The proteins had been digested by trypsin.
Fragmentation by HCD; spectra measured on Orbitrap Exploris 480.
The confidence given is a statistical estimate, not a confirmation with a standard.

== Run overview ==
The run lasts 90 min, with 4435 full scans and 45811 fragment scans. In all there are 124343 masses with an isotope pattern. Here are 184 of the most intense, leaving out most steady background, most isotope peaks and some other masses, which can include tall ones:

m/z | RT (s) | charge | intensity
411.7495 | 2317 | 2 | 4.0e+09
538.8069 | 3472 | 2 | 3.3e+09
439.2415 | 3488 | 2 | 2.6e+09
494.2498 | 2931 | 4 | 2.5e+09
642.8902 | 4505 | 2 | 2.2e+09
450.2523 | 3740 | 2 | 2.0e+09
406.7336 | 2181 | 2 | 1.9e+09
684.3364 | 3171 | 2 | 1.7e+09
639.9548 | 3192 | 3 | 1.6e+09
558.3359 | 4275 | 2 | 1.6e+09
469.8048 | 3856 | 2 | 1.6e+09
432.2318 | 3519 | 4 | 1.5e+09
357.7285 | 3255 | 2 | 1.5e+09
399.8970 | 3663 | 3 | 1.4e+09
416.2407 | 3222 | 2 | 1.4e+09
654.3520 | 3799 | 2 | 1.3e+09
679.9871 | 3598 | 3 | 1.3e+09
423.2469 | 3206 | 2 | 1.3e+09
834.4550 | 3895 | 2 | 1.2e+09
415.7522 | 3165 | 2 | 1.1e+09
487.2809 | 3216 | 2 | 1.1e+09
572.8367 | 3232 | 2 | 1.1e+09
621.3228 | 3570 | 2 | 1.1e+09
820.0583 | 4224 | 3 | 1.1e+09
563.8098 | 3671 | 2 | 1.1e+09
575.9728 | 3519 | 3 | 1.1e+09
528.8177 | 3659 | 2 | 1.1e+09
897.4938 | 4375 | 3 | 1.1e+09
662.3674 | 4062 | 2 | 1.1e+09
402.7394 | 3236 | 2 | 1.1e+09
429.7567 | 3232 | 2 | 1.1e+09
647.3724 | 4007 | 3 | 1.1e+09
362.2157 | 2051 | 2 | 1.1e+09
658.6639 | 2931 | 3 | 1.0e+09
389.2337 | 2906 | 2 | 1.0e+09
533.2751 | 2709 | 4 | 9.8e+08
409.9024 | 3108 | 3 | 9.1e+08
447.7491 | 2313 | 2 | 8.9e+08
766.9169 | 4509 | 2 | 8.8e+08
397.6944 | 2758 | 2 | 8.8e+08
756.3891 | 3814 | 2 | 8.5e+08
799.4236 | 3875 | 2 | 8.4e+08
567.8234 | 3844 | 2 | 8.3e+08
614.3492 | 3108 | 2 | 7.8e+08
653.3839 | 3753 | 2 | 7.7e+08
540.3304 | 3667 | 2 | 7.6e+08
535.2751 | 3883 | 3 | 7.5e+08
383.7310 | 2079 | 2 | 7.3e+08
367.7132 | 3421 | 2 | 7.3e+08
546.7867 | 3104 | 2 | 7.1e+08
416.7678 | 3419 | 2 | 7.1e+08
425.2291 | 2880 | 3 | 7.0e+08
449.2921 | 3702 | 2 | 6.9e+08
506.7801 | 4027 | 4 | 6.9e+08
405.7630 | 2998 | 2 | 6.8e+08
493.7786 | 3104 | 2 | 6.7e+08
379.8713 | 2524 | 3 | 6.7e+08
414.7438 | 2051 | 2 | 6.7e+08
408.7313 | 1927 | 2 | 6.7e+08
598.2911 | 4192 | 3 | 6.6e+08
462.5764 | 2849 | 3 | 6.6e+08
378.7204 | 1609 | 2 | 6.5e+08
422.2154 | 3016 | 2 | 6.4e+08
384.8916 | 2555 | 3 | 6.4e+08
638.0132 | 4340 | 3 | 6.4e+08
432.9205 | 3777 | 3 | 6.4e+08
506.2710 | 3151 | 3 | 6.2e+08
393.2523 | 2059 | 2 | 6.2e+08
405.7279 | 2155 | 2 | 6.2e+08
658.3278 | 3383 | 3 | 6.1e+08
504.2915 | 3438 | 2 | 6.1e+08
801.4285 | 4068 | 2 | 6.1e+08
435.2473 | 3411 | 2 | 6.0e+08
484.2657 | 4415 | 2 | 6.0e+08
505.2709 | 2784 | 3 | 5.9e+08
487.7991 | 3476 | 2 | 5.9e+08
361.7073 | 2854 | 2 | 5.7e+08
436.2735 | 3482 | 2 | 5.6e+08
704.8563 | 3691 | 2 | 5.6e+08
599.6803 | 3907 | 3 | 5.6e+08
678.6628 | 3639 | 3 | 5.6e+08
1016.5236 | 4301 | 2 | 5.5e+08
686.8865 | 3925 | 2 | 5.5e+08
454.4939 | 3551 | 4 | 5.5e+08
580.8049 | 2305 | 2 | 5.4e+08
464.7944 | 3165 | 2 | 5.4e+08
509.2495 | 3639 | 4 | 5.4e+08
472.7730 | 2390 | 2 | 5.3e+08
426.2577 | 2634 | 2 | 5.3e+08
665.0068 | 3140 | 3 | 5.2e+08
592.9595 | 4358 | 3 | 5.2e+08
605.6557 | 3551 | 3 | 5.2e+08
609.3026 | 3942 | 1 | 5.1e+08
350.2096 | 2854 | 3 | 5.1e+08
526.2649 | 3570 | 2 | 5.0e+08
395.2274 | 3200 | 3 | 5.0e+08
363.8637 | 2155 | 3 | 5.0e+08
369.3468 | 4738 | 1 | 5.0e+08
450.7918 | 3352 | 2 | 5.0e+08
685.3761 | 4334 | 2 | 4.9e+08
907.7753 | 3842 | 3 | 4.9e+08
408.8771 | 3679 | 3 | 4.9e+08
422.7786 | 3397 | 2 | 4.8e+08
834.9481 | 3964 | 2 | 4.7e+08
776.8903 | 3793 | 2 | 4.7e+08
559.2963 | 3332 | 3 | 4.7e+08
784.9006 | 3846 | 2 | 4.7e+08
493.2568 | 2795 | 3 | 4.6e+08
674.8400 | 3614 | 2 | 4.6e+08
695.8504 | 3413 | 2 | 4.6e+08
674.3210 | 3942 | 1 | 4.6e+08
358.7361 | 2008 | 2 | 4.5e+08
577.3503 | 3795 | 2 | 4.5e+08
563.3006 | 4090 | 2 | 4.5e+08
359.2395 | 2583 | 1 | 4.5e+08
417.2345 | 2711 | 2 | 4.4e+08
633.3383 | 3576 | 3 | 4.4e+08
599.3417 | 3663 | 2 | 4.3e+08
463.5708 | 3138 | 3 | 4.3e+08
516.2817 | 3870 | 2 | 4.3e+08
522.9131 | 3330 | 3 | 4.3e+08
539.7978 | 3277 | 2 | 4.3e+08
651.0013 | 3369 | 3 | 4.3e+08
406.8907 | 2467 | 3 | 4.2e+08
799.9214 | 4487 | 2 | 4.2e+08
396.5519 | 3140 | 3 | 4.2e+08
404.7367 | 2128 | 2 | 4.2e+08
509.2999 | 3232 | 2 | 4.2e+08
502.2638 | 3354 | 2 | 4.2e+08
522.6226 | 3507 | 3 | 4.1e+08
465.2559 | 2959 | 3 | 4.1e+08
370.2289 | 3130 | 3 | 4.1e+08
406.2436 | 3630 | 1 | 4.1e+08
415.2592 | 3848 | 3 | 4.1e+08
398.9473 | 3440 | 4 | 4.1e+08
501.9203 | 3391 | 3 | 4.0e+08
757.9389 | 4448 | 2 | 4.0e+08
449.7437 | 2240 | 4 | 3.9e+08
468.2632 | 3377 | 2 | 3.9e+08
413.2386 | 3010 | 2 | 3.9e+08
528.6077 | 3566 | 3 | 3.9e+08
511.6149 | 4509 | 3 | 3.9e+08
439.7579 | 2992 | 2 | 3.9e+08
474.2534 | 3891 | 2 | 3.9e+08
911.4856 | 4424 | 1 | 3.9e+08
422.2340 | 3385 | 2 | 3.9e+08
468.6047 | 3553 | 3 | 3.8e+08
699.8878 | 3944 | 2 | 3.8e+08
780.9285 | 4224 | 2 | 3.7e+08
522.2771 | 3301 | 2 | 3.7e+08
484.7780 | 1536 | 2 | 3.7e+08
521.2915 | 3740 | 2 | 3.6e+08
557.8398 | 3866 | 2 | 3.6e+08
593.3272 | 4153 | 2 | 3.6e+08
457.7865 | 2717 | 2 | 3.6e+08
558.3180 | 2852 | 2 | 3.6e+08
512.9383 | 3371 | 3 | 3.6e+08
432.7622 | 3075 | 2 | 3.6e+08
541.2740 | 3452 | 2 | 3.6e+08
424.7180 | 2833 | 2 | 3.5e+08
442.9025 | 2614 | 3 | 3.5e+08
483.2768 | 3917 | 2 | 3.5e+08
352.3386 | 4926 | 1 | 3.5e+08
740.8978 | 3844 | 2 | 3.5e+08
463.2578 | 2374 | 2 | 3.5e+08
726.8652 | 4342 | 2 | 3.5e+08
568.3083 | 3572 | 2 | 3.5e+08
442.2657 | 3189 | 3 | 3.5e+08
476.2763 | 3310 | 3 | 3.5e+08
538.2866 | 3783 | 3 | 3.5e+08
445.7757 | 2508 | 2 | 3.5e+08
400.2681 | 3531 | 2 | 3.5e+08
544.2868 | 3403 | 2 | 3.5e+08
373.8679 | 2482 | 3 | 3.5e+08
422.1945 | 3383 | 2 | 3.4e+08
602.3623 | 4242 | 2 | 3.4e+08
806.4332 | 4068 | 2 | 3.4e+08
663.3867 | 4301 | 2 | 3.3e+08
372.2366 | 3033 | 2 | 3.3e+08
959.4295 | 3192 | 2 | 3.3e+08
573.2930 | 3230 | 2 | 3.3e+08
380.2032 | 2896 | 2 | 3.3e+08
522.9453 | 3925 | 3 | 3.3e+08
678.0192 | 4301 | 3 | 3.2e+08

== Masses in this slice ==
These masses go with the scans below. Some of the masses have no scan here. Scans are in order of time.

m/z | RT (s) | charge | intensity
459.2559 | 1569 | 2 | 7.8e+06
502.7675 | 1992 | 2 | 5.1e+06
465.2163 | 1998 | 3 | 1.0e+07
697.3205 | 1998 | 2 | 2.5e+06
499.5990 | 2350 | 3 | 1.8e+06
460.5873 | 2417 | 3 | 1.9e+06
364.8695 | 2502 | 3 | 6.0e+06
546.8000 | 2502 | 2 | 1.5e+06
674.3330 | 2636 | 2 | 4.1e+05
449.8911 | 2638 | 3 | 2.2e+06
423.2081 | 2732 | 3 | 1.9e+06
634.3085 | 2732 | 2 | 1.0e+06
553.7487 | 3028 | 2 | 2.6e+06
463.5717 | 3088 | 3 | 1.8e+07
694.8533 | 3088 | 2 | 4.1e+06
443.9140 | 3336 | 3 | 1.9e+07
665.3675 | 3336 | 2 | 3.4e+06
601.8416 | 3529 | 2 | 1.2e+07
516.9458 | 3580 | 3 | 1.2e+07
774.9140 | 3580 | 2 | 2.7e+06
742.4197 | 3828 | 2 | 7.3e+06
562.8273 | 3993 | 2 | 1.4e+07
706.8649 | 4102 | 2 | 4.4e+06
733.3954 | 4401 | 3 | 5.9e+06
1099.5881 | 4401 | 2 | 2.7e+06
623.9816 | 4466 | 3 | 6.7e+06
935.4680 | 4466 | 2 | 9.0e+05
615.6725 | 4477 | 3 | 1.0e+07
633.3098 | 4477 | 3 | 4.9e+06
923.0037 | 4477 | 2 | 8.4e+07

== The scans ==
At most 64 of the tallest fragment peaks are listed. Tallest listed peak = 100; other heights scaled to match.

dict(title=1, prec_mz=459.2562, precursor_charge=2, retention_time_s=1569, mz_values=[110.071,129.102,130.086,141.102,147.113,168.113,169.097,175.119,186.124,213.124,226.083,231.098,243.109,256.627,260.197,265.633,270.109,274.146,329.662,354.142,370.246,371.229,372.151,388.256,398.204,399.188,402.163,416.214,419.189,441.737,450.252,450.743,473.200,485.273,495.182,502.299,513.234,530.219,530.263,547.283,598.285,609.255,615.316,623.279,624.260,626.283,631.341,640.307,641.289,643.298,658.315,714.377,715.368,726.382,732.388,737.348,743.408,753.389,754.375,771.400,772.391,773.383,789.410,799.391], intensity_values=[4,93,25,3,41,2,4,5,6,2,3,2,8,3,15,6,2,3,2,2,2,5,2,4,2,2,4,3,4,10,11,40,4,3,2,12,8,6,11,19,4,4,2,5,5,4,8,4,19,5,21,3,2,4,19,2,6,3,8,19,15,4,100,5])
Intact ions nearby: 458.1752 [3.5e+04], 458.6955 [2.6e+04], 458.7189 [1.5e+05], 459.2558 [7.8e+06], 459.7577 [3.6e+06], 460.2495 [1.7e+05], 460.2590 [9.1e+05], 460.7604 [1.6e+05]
Assignment: KGTENQLK - very strong
Peak labels:
- y1, 147.113
- y2, 260.197
- y3, 388.256
- y4, 502.299
- y5, 631.341
- y6, 732.388
- y7, 789.410
- b2, 186.124
- b4, 416.214
- b5, 530.263
- b5(2+), 265.633
- b6, 658.315
- b6(2+), 329.662
- b7, 771.400
- y1-H2O, 129.102
- y1-NH3, 130.086
- y3-H2O, 370.246
- y3-NH3, 371.229
- y4-NH3, 485.273
- y6-H2O, 714.377
- y6-NH3, 715.368
- y7-NH3, 772.391
- b2-H2O, 168.113
- b2-NH3, 169.097
- b4-H2O, 398.204
- b4-NH3, 399.188
- b5-NH3, 513.234
- b5-H2O(2+), 256.627
- b6-H2O, 640.307
- b6-NH3, 641.289
- b7-H2O, 753.389
- b7-NH3, 754.375
- a7, 743.408
- p-H2O(2+), 450.252
- p-NH3(2+), 450.743
- internal TE, 231.098
- internal NQ, 243.109
- internal ENQ-H2O, 354.142
- internal ENQ, 372.151
- internal GTEN, 402.163
- internal TENQ, 473.200

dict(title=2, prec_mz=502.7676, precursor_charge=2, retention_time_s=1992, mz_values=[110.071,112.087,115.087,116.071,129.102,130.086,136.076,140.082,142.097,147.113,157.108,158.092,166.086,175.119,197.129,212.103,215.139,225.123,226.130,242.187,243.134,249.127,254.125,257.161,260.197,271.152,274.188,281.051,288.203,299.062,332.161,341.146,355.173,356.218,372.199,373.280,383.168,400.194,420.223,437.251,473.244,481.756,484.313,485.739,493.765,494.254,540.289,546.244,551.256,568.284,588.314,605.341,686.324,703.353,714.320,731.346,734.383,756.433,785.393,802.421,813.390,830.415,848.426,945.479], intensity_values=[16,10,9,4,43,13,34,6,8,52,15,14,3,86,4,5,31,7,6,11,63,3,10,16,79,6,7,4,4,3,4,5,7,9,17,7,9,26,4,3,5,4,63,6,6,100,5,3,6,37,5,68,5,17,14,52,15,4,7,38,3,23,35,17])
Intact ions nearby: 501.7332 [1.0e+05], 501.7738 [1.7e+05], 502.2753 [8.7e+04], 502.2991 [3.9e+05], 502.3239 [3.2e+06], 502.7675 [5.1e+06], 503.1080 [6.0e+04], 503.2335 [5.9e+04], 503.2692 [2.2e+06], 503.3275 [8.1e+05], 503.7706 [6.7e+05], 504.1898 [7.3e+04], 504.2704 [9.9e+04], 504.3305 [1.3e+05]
Assignment: RNEPAYVR - very strong
Peak labels:
- y1, 175.119
- y2, 274.188
- y3, 437.251
- y5, 605.341
- y6, 734.383
- y7, 848.426
- b2, 271.152
- b3, 400.194
- b4(2+), 249.127
- b5, 568.284
- b6, 731.346
- b7, 830.415
- y1-H2O, 157.108
- y1-NH3, 158.092
- y2-NH3, 257.161
- y3-NH3, 420.223
- y5-NH3, 588.314
- b2-NH3, 254.125
- b3-NH3, 383.168
- b5-NH3, 551.256
- b6-NH3, 714.320
- b7-NH3, 813.390
- a3, 372.199
- a5, 540.289
- a6, 703.353
- a7, 802.421
- p-H2O(2+), 493.765
- p-NH3(2+), 494.254
- internal PAY, 332.161
- internal NEP, 341.146
- imm R-NH3, 112.087
- imm Y, 136.076

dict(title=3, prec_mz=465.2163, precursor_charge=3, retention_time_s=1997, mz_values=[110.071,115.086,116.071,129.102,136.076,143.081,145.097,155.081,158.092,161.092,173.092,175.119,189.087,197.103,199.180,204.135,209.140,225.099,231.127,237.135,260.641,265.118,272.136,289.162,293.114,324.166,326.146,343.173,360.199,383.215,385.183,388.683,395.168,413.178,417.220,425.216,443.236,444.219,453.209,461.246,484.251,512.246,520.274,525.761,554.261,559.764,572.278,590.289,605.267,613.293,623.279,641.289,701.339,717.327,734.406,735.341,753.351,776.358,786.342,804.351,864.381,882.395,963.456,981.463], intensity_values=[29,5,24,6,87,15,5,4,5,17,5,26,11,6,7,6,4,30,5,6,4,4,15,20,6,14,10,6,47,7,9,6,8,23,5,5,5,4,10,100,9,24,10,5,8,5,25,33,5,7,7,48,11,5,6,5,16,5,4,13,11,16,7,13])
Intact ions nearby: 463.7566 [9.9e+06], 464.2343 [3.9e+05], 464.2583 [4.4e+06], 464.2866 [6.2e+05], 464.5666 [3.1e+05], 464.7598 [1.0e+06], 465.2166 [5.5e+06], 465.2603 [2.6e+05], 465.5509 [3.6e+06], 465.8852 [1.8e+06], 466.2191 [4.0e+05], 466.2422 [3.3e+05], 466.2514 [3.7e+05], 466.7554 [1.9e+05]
Assignment: STSHVEYETANR - very strong
Peak labels:
- y1, 175.119
- y2, 289.162
- y3, 360.199
- y4, 461.246
- y4(2+), 231.127
- y5, 590.289
- y6, 753.351
- y7, 882.395
- y8, 981.463
- y9(2+), 559.764
- b2, 189.087
- b4, 413.178
- b5, 512.246
- b6, 641.289
- b7, 804.351
- y1-NH3, 158.092
- y2-NH3, 272.136
- y3-NH3, 343.173
- y4-H2O, 443.236
- y4-NH3, 444.219
- y5-H2O, 572.278
- y6-H2O, 735.341
- y7-H2O, 864.381
- y8-H2O, 963.456
- b4-H2O, 395.168
- b6-H2O, 623.279
- b7-H2O, 786.342
- a2, 161.092
- a4, 385.183
- a5, 484.251
- a6, 613.293
- a7, 776.358
- internal TA-CO, 145.097
- internal TA-H2O, 155.081
- internal TA, 173.092
- internal SH-CO, 197.103
- internal HV-CO, 209.140
- internal SH, 225.099
- internal HV, 237.135
- internal EY-CO, 265.118
- internal EY, 293.114
- internal SHV, 324.166
- internal TSH, 326.146
- internal TSHV, 425.216
- internal SHVE, 453.209
- imm H, 110.071
- imm Y, 136.076

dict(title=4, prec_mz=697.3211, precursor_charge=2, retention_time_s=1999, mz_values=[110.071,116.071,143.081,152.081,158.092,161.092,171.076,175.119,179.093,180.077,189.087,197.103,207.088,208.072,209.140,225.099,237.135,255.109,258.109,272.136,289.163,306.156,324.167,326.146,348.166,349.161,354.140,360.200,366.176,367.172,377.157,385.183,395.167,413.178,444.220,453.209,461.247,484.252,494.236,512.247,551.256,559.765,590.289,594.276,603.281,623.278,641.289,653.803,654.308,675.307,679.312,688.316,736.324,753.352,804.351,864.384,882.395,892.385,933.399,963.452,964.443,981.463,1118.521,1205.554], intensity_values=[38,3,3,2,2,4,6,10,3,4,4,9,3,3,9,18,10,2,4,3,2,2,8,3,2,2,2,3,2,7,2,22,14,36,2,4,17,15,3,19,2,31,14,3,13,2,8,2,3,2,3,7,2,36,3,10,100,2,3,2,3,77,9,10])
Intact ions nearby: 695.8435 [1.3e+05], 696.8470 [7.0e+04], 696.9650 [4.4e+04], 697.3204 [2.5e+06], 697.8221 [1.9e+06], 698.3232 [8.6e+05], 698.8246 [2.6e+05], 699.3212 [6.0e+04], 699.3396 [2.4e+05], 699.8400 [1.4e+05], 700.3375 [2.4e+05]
The same neutral mass as scan 3, at another charge and at about the same time. Shared peaks include that scan's y2, y3, y4, y5, y6, y7, y8 and y9(2+).
Assignment: STSHVEYETANR - very strong
Peak labels:
- y1, 175.119
- y2, 289.163
- y3, 360.200
- y4, 461.247
- y5, 590.289
- y6, 753.352
- y7, 882.395
- y8, 981.463
- y9, 1118.521
- y9(2+), 559.765
- y10, 1205.554
- y10(2+), 603.281
- y11(2+), 653.803
- b2, 189.087
- b4, 413.178
- b5, 512.247
- b6, 641.289
- b7, 804.351
- b8, 933.399
- y1-NH3, 158.092
- y2-NH3, 272.136
- y4-NH3, 444.220
- y6-NH3, 736.324
- y7-H2O, 864.384
- y8-H2O, 963.452
- y8-NH3, 964.443
- y9-NH3(2+), 551.256
- y10-H2O(2+), 594.276
- b2-H2O, 171.076
- b3-H2O, 258.109
- b4-H2O, 395.167
- b5-H2O, 494.236
- b6-H2O, 623.278
- a2, 161.092
- a4, 385.183
- a5, 484.252
- p-H2O(2+), 688.316
- internal SH-CO, 197.103
- internal SH-H2O, 207.088
- internal HV-CO, 209.140
- internal SH, 225.099
- internal HV, 237.135
- internal SHV-H2O, 306.156
- internal SHV, 324.167
- internal TSH, 326.146
- internal HVE-H2O, 348.166
- internal HVE, 366.176
- internal SHVE, 453.209
- imm H, 110.071
- y11(2+) iso1, 654.308

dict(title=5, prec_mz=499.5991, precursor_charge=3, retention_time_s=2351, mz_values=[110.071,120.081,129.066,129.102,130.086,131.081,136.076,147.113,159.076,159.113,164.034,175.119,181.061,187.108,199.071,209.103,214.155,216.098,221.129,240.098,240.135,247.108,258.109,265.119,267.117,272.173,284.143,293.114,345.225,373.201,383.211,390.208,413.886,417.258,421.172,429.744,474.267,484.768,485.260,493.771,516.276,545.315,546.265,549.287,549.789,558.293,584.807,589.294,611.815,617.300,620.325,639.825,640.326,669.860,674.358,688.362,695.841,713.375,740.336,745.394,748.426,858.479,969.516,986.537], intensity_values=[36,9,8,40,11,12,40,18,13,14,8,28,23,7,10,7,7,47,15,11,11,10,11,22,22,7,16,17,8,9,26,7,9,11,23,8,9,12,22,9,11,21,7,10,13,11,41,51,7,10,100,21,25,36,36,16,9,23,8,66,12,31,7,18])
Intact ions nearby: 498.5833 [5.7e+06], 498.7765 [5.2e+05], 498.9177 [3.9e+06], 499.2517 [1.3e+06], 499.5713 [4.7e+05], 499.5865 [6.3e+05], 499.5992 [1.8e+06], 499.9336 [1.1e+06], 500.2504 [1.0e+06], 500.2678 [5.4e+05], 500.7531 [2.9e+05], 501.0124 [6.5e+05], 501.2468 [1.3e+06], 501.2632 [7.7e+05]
Assignment: ASVAHRTEEEVLR - very strong
Peak labels:
- y1, 175.119
- y8(2+), 516.276
- y9(2+), 584.807
- y10(2+), 620.325
- y10(3+), 413.886
- y11(2+), 669.860
- y12(2+), 713.375
- b2, 159.076
- y10-NH3(2+), 611.815
- b3-H2O, 240.135
- a2, 131.081
- imm H, 110.071
Probably co-isolated: SQYEQLAEQNRK, charge 3, m/z 498.58; its peaks: y1 147.113, b2 216.098, y3 417.258, y4 545.315, y5 674.358, y6 745.394, y7 858.479, y8 986.537

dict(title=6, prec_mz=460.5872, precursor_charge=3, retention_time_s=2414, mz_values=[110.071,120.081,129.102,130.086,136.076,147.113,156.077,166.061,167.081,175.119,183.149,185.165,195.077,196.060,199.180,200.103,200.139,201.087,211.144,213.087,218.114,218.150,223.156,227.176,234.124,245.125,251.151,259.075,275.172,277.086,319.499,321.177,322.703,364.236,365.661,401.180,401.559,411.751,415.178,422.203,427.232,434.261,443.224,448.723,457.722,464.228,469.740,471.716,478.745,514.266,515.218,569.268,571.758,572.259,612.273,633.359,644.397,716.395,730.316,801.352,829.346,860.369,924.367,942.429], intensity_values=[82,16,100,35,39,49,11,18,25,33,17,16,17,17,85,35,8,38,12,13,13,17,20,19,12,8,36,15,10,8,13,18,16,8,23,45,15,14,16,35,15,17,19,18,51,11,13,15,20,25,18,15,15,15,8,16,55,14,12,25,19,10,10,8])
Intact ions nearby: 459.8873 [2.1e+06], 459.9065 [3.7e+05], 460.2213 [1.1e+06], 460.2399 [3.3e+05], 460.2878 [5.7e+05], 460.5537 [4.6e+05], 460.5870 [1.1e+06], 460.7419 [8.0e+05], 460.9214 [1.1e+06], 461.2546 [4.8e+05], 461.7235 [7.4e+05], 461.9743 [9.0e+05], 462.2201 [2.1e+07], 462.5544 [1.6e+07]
Assignment: LHIVHM[+15.9949]STGIGAK - strong
Peak labels:
- y1, 147.113
- y2, 218.150
- y3, 275.172
- y7, 633.359
- b2, 251.151
- b3, 364.236
- y1-H2O, 129.102
- y1-NH3, 130.086
- y2-H2O, 200.139
- y8-CH4SO, 716.395
- a2, 223.156
- imm H, 110.071

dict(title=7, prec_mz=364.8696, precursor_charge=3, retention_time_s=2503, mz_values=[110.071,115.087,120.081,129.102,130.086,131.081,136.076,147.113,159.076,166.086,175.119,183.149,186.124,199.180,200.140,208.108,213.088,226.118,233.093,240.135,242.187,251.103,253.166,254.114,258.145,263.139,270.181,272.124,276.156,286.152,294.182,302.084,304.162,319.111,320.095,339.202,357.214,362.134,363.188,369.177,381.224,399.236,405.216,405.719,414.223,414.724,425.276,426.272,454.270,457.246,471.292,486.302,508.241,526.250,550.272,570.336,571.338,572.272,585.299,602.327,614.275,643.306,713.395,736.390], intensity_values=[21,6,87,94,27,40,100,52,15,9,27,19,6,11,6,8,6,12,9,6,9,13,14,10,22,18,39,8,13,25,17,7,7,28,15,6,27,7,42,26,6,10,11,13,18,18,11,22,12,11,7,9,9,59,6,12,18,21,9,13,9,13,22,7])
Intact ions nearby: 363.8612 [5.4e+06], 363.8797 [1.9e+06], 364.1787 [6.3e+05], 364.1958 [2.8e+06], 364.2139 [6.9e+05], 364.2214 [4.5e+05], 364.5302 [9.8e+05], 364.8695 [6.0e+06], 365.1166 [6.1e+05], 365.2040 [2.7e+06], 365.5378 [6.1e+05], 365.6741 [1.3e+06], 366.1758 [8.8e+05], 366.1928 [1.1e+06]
Assignment: IKDPIYSEK - very strong
Peak labels:
- y1, 147.113
- y2, 276.156
- y3, 363.188
- y4, 526.250
- y6, 736.390
- b2, 242.187
- b3, 357.214
- b4, 454.270
- y1-H2O, 129.102
- y1-NH3, 130.086
- y2-H2O, 258.145
- y4-H2O, 508.241
- b3-H2O, 339.202
- a4, 426.272
- imm Y, 136.076

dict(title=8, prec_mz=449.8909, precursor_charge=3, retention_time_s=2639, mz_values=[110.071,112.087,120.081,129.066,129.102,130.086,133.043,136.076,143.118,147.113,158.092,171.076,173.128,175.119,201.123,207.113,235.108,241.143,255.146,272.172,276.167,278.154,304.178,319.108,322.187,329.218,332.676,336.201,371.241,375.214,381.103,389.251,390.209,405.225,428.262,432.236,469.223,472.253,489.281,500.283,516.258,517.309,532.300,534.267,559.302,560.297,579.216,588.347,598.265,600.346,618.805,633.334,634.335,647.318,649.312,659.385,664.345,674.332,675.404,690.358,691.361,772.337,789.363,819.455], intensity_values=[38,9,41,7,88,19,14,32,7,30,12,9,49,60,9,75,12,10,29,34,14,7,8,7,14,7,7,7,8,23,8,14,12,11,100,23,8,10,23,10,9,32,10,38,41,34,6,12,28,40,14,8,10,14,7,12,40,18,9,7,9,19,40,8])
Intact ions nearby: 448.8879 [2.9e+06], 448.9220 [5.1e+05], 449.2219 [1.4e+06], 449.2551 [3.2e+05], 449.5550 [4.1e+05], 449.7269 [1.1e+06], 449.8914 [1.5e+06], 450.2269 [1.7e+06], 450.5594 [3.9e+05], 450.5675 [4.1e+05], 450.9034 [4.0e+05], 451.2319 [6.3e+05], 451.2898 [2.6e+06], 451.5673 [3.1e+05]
Assignment: RFAGQNDMGVPR - very strong
Peak labels:
- y1, 175.119
- y2, 272.172
- y3, 371.241
- y4, 428.262
- y5, 559.302
- b2, 304.178
- b3, 375.214
- b4, 432.236
- b5, 560.297
- b6, 674.332
- b7, 789.363
- y1-NH3, 158.092
- y2-NH3, 255.146
- b7-NH3, 772.337
- a5, 532.300
- imm R-NH3, 112.087
- imm F, 120.081
Probably co-isolated: KTVC[+57.0215]TGVEM[+15.9949]FR, charge 3, m/z 448.55; its peaks: y2 322.187, b3 329.218, y3 469.223, y4 598.265, b6 647.318

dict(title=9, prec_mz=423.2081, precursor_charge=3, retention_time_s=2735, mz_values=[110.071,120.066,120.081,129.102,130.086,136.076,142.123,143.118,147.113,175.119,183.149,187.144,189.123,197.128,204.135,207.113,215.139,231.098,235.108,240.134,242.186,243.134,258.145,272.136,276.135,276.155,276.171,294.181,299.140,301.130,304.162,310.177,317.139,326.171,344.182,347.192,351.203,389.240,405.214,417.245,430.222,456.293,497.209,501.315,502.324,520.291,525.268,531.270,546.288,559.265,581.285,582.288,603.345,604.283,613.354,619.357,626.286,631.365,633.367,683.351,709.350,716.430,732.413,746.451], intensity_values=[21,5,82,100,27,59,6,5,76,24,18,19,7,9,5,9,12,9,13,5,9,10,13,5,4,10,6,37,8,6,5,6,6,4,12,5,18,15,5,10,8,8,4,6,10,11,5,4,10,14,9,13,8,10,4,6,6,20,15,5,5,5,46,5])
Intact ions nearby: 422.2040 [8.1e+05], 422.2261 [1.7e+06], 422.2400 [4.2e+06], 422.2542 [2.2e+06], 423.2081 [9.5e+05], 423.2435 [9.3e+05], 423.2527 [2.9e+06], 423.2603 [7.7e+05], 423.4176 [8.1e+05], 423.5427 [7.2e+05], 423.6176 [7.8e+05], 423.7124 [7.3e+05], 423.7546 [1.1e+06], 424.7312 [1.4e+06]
Assignment: RC[+57.0215]LEYEIER - strong
Peak labels:
- y1, 175.119
- y2, 304.162
- y3, 417.245
- y4, 546.288
- y5, 709.350
- b2, 317.139
- b3, 430.222
- b4, 559.265
- a4, 531.270
- imm Y, 136.076

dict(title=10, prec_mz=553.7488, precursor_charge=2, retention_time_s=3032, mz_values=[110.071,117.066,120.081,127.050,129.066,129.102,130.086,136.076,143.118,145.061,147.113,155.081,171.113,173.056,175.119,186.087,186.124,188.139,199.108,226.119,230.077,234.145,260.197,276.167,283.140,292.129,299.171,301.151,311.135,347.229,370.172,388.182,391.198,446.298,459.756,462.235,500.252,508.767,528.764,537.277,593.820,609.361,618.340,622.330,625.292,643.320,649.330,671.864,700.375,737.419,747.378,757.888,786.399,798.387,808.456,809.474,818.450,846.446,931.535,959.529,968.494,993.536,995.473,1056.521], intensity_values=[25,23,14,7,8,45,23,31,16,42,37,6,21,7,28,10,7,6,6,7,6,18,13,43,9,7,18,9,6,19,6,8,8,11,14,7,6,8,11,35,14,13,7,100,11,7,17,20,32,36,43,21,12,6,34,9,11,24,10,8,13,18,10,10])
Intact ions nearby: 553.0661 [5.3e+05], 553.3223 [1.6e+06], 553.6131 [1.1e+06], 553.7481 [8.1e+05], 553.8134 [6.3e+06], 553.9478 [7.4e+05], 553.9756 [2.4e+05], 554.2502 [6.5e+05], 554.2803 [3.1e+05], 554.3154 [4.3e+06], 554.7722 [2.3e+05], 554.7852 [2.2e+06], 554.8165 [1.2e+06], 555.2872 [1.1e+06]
Assignment: not identified
A peptide near this m/z would explain some peaks: LGQAGAYVLSK, charge 2, m/z 553.81; its peaks: y1 147.113, b2 171.113, y2 234.145, b3 299.171, y3 347.229, y4 446.298, y5 609.361, y7 737.419, y8 808.456, y10 993.536

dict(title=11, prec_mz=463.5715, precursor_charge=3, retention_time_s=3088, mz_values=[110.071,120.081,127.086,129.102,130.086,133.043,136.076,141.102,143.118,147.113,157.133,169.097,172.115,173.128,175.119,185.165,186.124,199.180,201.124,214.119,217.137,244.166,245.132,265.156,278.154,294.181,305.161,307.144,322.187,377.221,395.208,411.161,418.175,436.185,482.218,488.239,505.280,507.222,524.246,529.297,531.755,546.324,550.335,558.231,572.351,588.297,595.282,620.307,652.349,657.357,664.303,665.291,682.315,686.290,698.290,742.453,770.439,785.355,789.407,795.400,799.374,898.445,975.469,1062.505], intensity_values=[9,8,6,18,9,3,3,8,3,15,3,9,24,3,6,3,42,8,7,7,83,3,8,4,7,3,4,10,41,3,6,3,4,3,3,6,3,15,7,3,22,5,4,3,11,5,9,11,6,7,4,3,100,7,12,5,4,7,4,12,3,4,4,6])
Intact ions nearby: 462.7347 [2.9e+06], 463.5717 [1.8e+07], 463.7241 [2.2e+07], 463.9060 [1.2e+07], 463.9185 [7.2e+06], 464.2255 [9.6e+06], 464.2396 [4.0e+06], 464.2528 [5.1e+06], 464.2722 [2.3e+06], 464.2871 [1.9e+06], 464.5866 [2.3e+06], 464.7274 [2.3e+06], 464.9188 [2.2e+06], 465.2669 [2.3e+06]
Assignment: NVISGEHFQVMK - very strong
Peak labels:
- y1, 147.113
- y2, 278.154
- y3, 377.221
- y4, 505.280
- y5, 652.349
- y6, 789.407
- y6(2+), 395.208
- y8, 975.469
- y8(2+), 488.239
- y9, 1062.505
- y9(2+), 531.755
- y10(2+), 588.297
- b2, 214.119
- y1-H2O, 129.102
- y1-NH3, 130.086
- a2, 186.124
- internal SGEH, 411.161
- imm H, 110.071
- imm F, 120.081
Probably co-isolated: MISASDFR, charge 2, m/z 463.72; its peaks: y1 175.119, b2 245.132, y2 322.187, y4 524.246, y5 595.282, y6 682.315, y7 795.400

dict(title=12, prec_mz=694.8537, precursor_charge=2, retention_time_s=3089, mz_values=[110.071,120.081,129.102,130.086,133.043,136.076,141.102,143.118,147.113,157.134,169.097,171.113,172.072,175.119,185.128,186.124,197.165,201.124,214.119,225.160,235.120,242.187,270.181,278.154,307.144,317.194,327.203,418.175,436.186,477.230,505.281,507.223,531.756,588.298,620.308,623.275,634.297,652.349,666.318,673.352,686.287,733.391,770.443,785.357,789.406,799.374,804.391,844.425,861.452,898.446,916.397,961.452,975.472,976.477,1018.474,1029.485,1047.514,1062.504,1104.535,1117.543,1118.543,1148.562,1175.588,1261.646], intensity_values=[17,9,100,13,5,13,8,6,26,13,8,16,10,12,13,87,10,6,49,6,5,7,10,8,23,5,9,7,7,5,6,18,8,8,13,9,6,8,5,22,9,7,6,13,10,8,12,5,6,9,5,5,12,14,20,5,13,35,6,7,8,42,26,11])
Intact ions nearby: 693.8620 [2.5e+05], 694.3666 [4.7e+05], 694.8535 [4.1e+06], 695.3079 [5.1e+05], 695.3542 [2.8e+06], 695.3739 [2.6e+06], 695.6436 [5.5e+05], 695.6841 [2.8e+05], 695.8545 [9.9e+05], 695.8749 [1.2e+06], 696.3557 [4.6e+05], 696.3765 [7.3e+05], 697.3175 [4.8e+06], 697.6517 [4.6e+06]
Same neutral mass as scan 11, in a different charge state and at about the same time. Recurring here: scan 11's y2, y4, y5, y6, y8, y9, y9(2+) and y10(2+).
Assignment: NVISGEHFQVMK - very strong
Peak labels:
- y1, 147.113
- y2, 278.154
- y4, 505.281
- y5, 652.349
- y6, 789.406
- y8, 975.472
- y9, 1062.504
- y9(2+), 531.756
- y10, 1175.588
- y10(2+), 588.298
- b2, 214.119
- b3, 327.203
- y1-H2O, 129.102
- y1-NH3, 130.086
- a2, 186.124
- imm H, 110.071
- imm F, 120.081
Probably co-isolated: KITADQLLAEC[+57.0215]K, charge 2, m/z 695.37; its peaks: b2 242.187, y2 307.144, y3 436.186, y4 507.223, y5 620.308, y6 733.391, b7 770.443, y7 861.452, y8 976.477, y9 1047.514, y10 1148.562, y11 1261.646

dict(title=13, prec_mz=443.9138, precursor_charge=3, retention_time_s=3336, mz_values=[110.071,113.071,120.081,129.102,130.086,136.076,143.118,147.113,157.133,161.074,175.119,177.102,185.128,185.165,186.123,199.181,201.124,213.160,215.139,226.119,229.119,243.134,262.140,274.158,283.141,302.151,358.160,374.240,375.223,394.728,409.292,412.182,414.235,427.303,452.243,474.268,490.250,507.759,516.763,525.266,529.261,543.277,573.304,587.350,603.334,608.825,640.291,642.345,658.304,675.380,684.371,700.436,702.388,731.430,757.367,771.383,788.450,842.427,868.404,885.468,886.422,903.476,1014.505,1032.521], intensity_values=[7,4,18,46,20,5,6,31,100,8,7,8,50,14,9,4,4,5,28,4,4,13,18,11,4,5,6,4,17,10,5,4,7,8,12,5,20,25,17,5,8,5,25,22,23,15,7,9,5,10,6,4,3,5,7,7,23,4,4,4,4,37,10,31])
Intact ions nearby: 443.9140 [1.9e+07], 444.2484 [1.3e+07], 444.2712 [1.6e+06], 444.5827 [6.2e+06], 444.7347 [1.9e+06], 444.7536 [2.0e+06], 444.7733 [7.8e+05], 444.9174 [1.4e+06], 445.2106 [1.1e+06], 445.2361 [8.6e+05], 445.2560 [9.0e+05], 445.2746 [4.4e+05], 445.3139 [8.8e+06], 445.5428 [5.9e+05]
Assignment: LALEDGKIDLDK - very strong
Peak labels:
- y1, 147.113
- y2, 262.140
- y3, 375.223
- y4, 490.250
- y5, 603.334
- y6, 731.430
- y7, 788.450
- y7(2+), 394.728
- y8, 903.476
- y8(2+), 452.243
- y9, 1032.521
- y9(2+), 516.763
- y10(2+), 573.304
- y11(2+), 608.825
- b2, 185.128
- y1-H2O, 129.102
- y1-NH3, 130.086
- y8-H2O, 885.468
- y9-H2O, 1014.505
- y9-H2O(2+), 507.759
- a2, 157.133
- internal GK, 186.123
- internal ID-CO, 201.124
- internal LE-CO, 215.139
- internal ID, 229.119
- internal LE, 243.134
- internal LED, 358.160
- internal DGKI, 414.235

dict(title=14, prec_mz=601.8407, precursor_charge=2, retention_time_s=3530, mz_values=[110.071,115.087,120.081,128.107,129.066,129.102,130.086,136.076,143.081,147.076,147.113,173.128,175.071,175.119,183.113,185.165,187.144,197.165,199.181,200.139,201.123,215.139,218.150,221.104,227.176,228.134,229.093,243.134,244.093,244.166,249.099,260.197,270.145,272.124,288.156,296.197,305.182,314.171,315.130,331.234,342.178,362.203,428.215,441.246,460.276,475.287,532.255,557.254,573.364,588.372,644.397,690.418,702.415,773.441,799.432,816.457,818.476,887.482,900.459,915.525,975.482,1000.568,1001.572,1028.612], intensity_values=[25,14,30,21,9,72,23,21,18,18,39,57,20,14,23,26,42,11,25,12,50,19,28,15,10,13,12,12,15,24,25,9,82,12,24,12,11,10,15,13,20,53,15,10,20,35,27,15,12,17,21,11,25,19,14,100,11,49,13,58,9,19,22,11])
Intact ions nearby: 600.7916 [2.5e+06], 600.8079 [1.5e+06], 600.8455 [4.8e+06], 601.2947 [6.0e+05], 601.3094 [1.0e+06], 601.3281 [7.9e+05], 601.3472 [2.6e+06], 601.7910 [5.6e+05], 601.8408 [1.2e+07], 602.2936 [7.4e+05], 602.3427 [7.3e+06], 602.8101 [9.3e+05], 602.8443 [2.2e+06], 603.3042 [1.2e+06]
Assignment: SSLVNNLIGSAK - very strong
Peak labels:
- y1, 147.113
- y2, 218.150
- y3, 305.182
- y4, 362.203
- y5, 475.287
- y6, 588.372
- y7, 702.415
- y8, 816.457
- y9, 915.525
- y10, 1028.612
- b2, 175.071
- b3, 288.156
- y1-H2O, 129.102
- y1-NH3, 130.086
- y2-H2O, 200.139
- y2-NH3, 201.123
- y8-NH3, 799.432
- b3-H2O, 270.145
- a2, 147.076
- internal NNL, 342.178
- internal LVNN, 441.246

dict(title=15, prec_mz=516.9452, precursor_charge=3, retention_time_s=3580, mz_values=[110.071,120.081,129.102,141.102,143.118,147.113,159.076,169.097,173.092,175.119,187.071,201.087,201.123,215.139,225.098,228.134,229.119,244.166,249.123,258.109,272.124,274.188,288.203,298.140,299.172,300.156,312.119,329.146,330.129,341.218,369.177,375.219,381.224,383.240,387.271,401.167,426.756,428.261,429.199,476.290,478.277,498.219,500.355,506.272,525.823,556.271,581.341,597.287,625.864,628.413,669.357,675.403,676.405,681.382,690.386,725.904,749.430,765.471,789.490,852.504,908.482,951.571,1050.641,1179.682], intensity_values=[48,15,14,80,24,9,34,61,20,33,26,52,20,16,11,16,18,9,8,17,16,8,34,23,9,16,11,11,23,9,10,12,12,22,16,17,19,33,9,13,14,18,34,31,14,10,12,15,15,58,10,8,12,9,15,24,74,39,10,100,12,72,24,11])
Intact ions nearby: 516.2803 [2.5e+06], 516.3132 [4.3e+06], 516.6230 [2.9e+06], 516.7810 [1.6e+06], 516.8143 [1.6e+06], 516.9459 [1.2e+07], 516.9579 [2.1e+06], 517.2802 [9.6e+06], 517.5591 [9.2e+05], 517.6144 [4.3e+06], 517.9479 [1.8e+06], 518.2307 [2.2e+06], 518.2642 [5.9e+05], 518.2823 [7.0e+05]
Assignment: DAAALNLMPASIHPK - very strong
Peak labels:
- y1, 147.113
- y2, 244.166
- y3, 381.224
- y5, 581.341
- y7, 749.430
- y7(2+), 375.219
- b2, 187.071
- b3, 258.109
- b4, 329.146
- b6, 556.271
- b7, 669.357
- y1-H2O, 129.102
- a2, 159.076
- imm H, 110.071

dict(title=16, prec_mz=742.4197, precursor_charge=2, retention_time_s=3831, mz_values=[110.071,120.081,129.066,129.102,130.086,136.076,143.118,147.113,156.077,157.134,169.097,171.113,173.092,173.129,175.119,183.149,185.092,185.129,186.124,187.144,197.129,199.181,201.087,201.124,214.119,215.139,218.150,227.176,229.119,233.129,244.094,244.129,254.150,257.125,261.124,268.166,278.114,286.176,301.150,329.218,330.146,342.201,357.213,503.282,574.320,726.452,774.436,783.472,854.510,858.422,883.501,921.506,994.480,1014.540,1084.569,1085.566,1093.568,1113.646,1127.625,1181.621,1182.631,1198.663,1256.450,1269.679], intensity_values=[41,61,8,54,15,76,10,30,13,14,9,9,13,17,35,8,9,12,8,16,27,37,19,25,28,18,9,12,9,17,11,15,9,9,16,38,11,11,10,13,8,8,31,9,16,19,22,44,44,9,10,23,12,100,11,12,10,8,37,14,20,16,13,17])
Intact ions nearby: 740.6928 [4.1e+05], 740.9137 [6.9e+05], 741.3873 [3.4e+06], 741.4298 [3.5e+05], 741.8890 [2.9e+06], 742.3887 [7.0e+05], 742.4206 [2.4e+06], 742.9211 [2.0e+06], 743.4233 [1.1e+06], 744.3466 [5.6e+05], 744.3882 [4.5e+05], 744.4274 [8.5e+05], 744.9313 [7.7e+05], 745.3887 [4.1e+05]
Assignment: LTAAIC[+57.0215]AGPIVLER - very strong
Peak labels:
- y1, 175.119
- y6, 726.452
- y7, 783.472
- y8, 854.510
- y9, 1014.540
- y10, 1127.625
- y11, 1198.663
- b2, 215.139
- b3, 286.176
- b4, 357.213
- b2-H2O, 197.129
- b3-H2O, 268.166
- a2, 187.144
- a4, 329.218
- internal TAA, 244.129
- internal VLE, 342.201

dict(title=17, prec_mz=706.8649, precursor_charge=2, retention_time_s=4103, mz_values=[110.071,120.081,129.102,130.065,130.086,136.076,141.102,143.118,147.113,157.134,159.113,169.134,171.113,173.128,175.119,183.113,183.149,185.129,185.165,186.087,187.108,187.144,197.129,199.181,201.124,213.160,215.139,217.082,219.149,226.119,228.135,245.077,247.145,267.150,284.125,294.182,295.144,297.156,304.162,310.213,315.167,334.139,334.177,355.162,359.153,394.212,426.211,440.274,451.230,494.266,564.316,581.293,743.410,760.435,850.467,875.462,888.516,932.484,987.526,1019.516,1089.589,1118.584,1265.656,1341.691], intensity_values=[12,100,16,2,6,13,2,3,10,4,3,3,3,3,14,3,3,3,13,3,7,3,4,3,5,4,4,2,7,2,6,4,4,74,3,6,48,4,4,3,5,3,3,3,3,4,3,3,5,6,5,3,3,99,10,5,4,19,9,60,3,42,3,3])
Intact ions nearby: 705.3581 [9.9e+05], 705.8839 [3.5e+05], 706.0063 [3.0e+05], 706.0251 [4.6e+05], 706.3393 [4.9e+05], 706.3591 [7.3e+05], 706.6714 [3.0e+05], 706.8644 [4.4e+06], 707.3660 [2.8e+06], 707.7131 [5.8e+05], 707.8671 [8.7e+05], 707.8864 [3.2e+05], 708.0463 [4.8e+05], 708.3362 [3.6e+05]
Assignment: FFVSGDPVLFER - very strong
Peak labels:
- y1, 175.119
- y2, 304.162
- y3, 451.230
- y4, 564.316
- y6, 760.435
- y7, 875.462
- y8, 932.484
- y9, 1019.516
- y10, 1118.584
- y11, 1265.656
- b2, 295.144
- b3, 394.212
- y6-NH3, 743.410
- a2, 267.150
- internal VS-CO, 159.113
- internal PV-CO, 169.134
- internal VL-CO, 185.165
- internal VS, 187.108
- internal PV, 197.129
- internal VL, 213.160
- internal FV-CO, 219.149
- internal FV, 247.145
- internal PVL, 310.213
- internal FVS, 334.177
- internal VSGD, 359.153
- imm F, 120.081

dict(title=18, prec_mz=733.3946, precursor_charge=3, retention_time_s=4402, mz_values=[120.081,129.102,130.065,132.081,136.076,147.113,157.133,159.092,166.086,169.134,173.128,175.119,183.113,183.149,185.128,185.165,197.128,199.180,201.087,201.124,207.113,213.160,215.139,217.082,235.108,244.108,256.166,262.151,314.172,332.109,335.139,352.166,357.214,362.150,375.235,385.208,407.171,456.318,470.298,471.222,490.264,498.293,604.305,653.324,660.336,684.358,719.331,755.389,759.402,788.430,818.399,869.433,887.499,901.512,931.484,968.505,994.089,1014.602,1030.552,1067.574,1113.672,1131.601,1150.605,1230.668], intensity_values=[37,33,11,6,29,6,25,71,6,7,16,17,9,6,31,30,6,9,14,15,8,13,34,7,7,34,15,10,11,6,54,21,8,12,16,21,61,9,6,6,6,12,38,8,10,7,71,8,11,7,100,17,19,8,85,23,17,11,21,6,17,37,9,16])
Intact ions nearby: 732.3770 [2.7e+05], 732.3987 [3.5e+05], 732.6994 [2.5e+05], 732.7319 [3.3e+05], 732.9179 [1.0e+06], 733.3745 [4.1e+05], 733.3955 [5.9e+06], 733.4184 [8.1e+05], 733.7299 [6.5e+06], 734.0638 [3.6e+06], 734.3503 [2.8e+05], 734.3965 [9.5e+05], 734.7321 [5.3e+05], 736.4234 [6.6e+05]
Assignment: ALAELGEAGGVVTVLVDNDISR - very strong
Peak labels:
- y1, 175.119
- y2, 262.151
- y3, 375.235
- y4, 490.264
- y5, 604.305
- y6, 719.331
- y7, 818.399
- y8, 931.484
- y9, 1030.552
- y10, 1131.601
- y11, 1230.668
- b2, 185.128
- b3, 256.166
- b4, 385.208
- b5, 498.293
- b7, 684.358
- b8, 755.389
- b10, 869.433
- b11, 968.505
- b12, 1067.574
- b13-H2O, 1150.605
- a2, 157.133
- a4, 357.214
- a5, 470.298
- internal VT-CO, 173.128
- internal VT-H2O, 183.113
- internal VL-CO, 185.165
- internal AE, 201.087
- internal VT, 201.124
- internal VL, 213.160
- internal LAE, 314.172

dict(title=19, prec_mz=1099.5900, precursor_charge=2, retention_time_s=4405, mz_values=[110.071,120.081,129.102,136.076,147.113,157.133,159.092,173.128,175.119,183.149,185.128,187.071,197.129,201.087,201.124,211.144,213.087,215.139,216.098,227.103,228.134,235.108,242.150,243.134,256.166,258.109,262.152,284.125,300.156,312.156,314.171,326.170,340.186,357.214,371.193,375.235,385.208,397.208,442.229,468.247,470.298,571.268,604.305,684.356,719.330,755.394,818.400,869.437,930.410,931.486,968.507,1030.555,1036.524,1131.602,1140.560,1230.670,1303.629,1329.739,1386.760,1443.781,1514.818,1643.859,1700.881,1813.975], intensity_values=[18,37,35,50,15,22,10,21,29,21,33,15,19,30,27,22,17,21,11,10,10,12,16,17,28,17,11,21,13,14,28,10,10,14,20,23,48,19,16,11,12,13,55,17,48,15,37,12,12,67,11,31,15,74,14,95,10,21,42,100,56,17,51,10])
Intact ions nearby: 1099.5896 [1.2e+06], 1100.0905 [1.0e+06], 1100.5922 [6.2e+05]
The same neutral mass as scan 18, in a different charge state and at about the same time. The peaks in common include that scan's y3, y5, y6, y7, y8, y9, y10 and y11.
Assignment: ALAELGEAGGVVTVLVDNDISR - very strong
Peak labels:
- y1, 175.119
- y2, 262.152
- y3, 375.235
- y5, 604.305
- y6, 719.330
- y7, 818.400
- y8, 931.486
- y9, 1030.555
- y10, 1131.602
- y11, 1230.670
- y12, 1329.739
- y13, 1386.760
- y14, 1443.781
- y15, 1514.818
- y16, 1643.859
- y17, 1700.881
- y18, 1813.975
- b2, 185.128
- b3, 256.166
- b4, 385.208
- b7, 684.356
- b8, 755.394
- b10, 869.437
- b11, 968.507
- a2, 157.133
- a4, 357.214
- internal VT-CO, 173.128
- internal GE, 187.071
- internal AE, 201.087
- internal VT, 201.124
- internal EL-CO, 215.139
- internal EL, 243.134
- internal GEA, 258.109
- internal ELG, 300.156
- internal LAE, 314.171
- internal AELG, 371.193
- internal LVDN, 442.229

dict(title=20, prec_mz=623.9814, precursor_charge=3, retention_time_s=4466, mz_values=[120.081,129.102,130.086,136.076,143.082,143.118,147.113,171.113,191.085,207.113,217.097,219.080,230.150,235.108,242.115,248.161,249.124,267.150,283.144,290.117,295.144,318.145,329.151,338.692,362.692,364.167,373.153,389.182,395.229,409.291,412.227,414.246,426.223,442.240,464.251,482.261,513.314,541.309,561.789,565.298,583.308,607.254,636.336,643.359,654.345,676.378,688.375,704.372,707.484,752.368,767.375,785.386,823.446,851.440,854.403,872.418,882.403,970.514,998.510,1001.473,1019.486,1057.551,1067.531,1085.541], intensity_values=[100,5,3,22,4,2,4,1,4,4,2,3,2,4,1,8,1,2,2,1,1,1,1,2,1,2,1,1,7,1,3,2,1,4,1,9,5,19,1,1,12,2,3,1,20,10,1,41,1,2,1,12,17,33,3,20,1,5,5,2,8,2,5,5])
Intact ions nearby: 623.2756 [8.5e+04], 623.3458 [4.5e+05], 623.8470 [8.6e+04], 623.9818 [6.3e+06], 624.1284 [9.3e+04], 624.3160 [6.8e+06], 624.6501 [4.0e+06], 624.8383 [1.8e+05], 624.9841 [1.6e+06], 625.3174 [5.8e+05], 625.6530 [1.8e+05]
Assignment: DRGIVYFFSMATSFTK - very strong
Peak labels:
- y1, 147.113
- y2, 248.161
- y3, 395.229
- y4, 482.261
- y5, 583.308
- y6, 654.345
- y7, 785.386
- y8, 872.418
- y9, 1019.486
- b4, 442.240
- b5, 541.309
- b6, 704.372
- b7, 851.440
- b7(2+), 426.223
- b8, 998.510
- b9, 1085.541
- y1-H2O, 129.102
- y1-NH3, 130.086
- y2-H2O, 230.150
- y4-H2O, 464.251
- y5-H2O, 565.298
- y6-H2O, 636.336
- y7-H2O, 767.375
- y8-H2O, 854.403
- y9-H2O, 1001.473
- b9-H2O, 1067.531
- a4, 414.246
- a5, 513.314
- a6, 676.378
- a7, 823.446
- a8, 970.514
- a9, 1057.551
- internal GI-CO, 143.118
- internal GI, 171.113
- internal SM-CO, 191.085
- internal FS-CO, 207.113
- internal FS-H2O, 217.097
- internal SM, 219.080
- internal FS, 235.108
- internal FT, 249.124
- internal FF-CO, 267.150
- internal SMA, 290.117
- internal FF, 295.144
- imm F, 120.081
- imm Y, 136.076

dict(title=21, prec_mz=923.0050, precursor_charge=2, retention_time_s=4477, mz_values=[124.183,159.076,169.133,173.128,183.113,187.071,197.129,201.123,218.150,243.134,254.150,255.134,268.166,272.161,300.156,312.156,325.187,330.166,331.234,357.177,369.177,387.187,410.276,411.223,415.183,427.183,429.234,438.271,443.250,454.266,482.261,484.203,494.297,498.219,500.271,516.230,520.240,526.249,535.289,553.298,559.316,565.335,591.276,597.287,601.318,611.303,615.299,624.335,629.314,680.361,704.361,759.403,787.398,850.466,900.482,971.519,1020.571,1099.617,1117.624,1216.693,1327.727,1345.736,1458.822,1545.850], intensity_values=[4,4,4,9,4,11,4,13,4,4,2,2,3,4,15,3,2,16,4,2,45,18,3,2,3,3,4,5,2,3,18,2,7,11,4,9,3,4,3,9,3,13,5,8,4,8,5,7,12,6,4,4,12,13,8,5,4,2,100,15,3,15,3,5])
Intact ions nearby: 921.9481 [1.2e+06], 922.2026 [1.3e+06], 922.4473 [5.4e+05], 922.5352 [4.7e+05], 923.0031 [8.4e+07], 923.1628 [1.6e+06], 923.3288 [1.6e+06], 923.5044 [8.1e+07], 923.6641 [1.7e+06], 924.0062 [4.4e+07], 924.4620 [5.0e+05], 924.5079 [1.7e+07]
Assignment: DAISIEVPVAGLDAYLAK - very strong
Peak labels:
- y2, 218.150
- y3, 331.234
- y4, 494.297
- y5, 565.335
- y6, 680.361
- y8, 850.466
- y10, 1020.571
- y11, 1117.624
- y11(2+), 559.316
- y12, 1216.693
- y13, 1345.736
- y14, 1458.822
- y15, 1545.850
- b2, 187.071
- b3, 300.156
- b4, 387.187
- b5, 500.271
- b6, 629.314
- y2-NH3, 201.123
- y11-H2O, 1099.617
- y13-H2O, 1327.727
- b4-H2O, 369.177
- b5-H2O, 482.261
- b6-H2O, 611.303
- a2, 159.076
- a3, 272.161
- a6, 601.318
- internal VP-CO, 169.133
- internal VP, 197.129
- internal IE, 243.134
- internal PVA, 268.166
- internal SIE-H2O, 312.156
- internal PVAG, 325.187
- internal SIE, 330.166
- internal AGLD, 357.177
- internal SIEV, 429.234
- internal PVAGL, 438.271
- internal ISIE, 443.250
- internal PVAGLD, 553.298

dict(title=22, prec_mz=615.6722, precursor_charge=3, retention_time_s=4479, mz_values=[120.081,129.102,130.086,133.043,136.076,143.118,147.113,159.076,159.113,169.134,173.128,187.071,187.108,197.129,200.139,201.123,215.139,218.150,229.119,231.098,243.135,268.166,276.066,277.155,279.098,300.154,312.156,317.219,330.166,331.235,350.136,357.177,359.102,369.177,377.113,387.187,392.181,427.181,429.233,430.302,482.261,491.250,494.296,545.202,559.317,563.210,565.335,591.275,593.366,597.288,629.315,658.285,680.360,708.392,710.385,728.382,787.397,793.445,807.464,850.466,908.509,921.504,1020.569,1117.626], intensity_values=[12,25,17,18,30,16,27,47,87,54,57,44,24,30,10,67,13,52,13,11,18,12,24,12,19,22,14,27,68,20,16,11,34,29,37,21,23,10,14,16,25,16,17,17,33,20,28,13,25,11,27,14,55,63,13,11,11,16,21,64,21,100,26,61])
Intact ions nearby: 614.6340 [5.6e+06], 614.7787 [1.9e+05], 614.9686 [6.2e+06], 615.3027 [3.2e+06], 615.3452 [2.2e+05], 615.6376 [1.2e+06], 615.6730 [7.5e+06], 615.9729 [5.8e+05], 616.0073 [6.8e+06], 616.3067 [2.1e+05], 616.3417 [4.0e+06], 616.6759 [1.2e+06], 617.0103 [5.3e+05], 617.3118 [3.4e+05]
The same neutral mass as scan 21, at another charge and at about the same time. The peaks in common include that scan's y3, y4, y5, y6, y8, y10, y11 and y11(2+).
Assignment: DAISIEVPVAGLDAYLAK - very strong
Peak labels:
- y1, 147.113
- y2, 218.150
- y3, 331.235
- y4, 494.296
- y5, 565.335
- y6, 680.360
- y7, 793.445
- y8, 850.466
- y9, 921.504
- y10, 1020.569
- y11, 1117.626
- y11(2+), 559.317
- b2, 187.071
- b3, 300.154
- b4, 387.187
- b6, 629.315
- b7, 728.382
- y1-H2O, 129.102
- y1-NH3, 130.086
- y2-H2O, 200.139
- y2-NH3, 201.123
- b4-H2O, 369.177
- b5-H2O, 482.261
- a2, 159.076
- internal VP-CO, 169.134
- internal VP, 197.129
- internal IE-CO, 215.139
- internal EV, 229.119
- internal IE, 243.135
- internal PVA, 268.166
- internal YL, 277.155
- internal SIE-H2O, 312.156
- internal SIE, 330.166
- internal DAY, 350.136
- internal AGLD, 357.177
- internal SIEV, 429.233
- imm Y, 136.076

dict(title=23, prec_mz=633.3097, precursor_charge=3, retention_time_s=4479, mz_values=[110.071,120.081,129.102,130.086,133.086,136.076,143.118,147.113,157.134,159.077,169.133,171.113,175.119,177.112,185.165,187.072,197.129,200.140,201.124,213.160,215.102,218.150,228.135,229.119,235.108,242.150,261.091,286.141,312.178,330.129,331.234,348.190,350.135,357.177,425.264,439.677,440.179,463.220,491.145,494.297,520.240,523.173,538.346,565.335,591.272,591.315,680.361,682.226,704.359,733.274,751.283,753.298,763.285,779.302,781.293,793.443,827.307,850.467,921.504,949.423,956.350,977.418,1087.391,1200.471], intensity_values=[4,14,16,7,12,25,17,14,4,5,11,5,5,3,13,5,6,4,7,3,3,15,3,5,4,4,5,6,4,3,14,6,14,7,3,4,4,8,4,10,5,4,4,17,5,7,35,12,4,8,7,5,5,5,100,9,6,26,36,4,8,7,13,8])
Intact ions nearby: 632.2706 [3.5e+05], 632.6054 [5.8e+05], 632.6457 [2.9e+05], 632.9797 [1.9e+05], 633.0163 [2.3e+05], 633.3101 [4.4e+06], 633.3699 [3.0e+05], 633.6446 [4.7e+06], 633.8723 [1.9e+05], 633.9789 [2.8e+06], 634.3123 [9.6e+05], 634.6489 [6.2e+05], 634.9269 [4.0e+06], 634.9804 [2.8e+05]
Against scan 21, this peptide measures about 52.91 Da heavier. Recurring here: scan 21's b2, y2, y3, y4, y5, y6 and y8. Shifted by that mass: scan 21's b6 to 682.226.
Assignment: DAISIEVPVAGLDAYLAK plus an iron(III) ion in place of three protons (+52.911 Da), site not determined - strong
Peak labels:
- y1, 147.113
- y2, 218.150
- y3, 331.234
- y4, 494.297
- y5, 565.335
- y6, 680.361
- y7, 793.443
- y8, 850.467
- y9, 921.504
- b2, 187.072
- b6, 682.226
- b7, 781.293
- b9, 977.418
- y1-H2O, 129.102
- y1-NH3, 130.086
- y2-H2O, 200.140
- y2-NH3, 201.124
- b7-H2O, 763.285
- a2, 159.077
- a7, 753.298
- a9, 949.423
- internal VA-CO, 143.118
- internal VP-CO, 169.133
- internal VA, 171.113
- internal VP, 197.129
- internal VAG, 228.135
- internal LD, 229.119
- internal AY, 235.108
- internal AGL, 242.150
- internal GLD, 286.141
- internal AYL, 348.190
- internal DAY, 350.135
- internal AGLD, 357.177
- internal LDAY, 463.220
- imm Y, 136.076

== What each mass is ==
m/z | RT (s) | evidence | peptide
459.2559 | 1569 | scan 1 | KGTENQLK
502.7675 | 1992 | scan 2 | RNEPAYVR
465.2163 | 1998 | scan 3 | STSHVEYETANR
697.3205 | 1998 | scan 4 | STSHVEYETANR
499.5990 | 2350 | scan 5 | ASVAHRTEEEVLR
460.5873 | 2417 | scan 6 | LHIVHM[+15.9949]STGIGAK
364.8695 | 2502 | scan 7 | IKDPIYSEK
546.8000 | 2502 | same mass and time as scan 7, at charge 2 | IKDPIYSEK
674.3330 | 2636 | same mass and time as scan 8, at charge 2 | RFAGQNDMGVPR
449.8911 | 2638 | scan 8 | RFAGQNDMGVPR
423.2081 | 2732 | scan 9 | RC[+57.0215]LEYEIER
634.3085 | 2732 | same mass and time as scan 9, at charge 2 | RC[+57.0215]LEYEIER
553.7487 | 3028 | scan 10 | not assigned
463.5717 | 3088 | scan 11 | NVISGEHFQVMK
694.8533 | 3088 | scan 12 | NVISGEHFQVMK
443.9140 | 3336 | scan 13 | LALEDGKIDLDK
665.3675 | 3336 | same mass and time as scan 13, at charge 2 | LALEDGKIDLDK
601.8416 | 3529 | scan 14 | SSLVNNLIGSAK
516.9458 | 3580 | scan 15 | DAAALNLMPASIHPK
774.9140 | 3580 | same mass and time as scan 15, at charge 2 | DAAALNLMPASIHPK
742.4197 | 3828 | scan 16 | LTAAIC[+57.0215]AGPIVLER
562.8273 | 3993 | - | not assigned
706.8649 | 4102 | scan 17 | FFVSGDPVLFER
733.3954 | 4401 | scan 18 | ALAELGEAGGVVTVLVDNDISR
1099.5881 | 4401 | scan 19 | ALAELGEAGGVVTVLVDNDISR
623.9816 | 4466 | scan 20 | DRGIVYFFSMATSFTK
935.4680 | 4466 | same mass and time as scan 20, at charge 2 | DRGIVYFFSMATSFTK
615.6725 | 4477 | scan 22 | DAISIEVPVAGLDAYLAK
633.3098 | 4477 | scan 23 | DAISIEVPVAGLDAYLAK, carrying an iron(III) ion in place of three protons (+52.911 Da) at an undetermined site
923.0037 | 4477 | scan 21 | DAISIEVPVAGLDAYLAK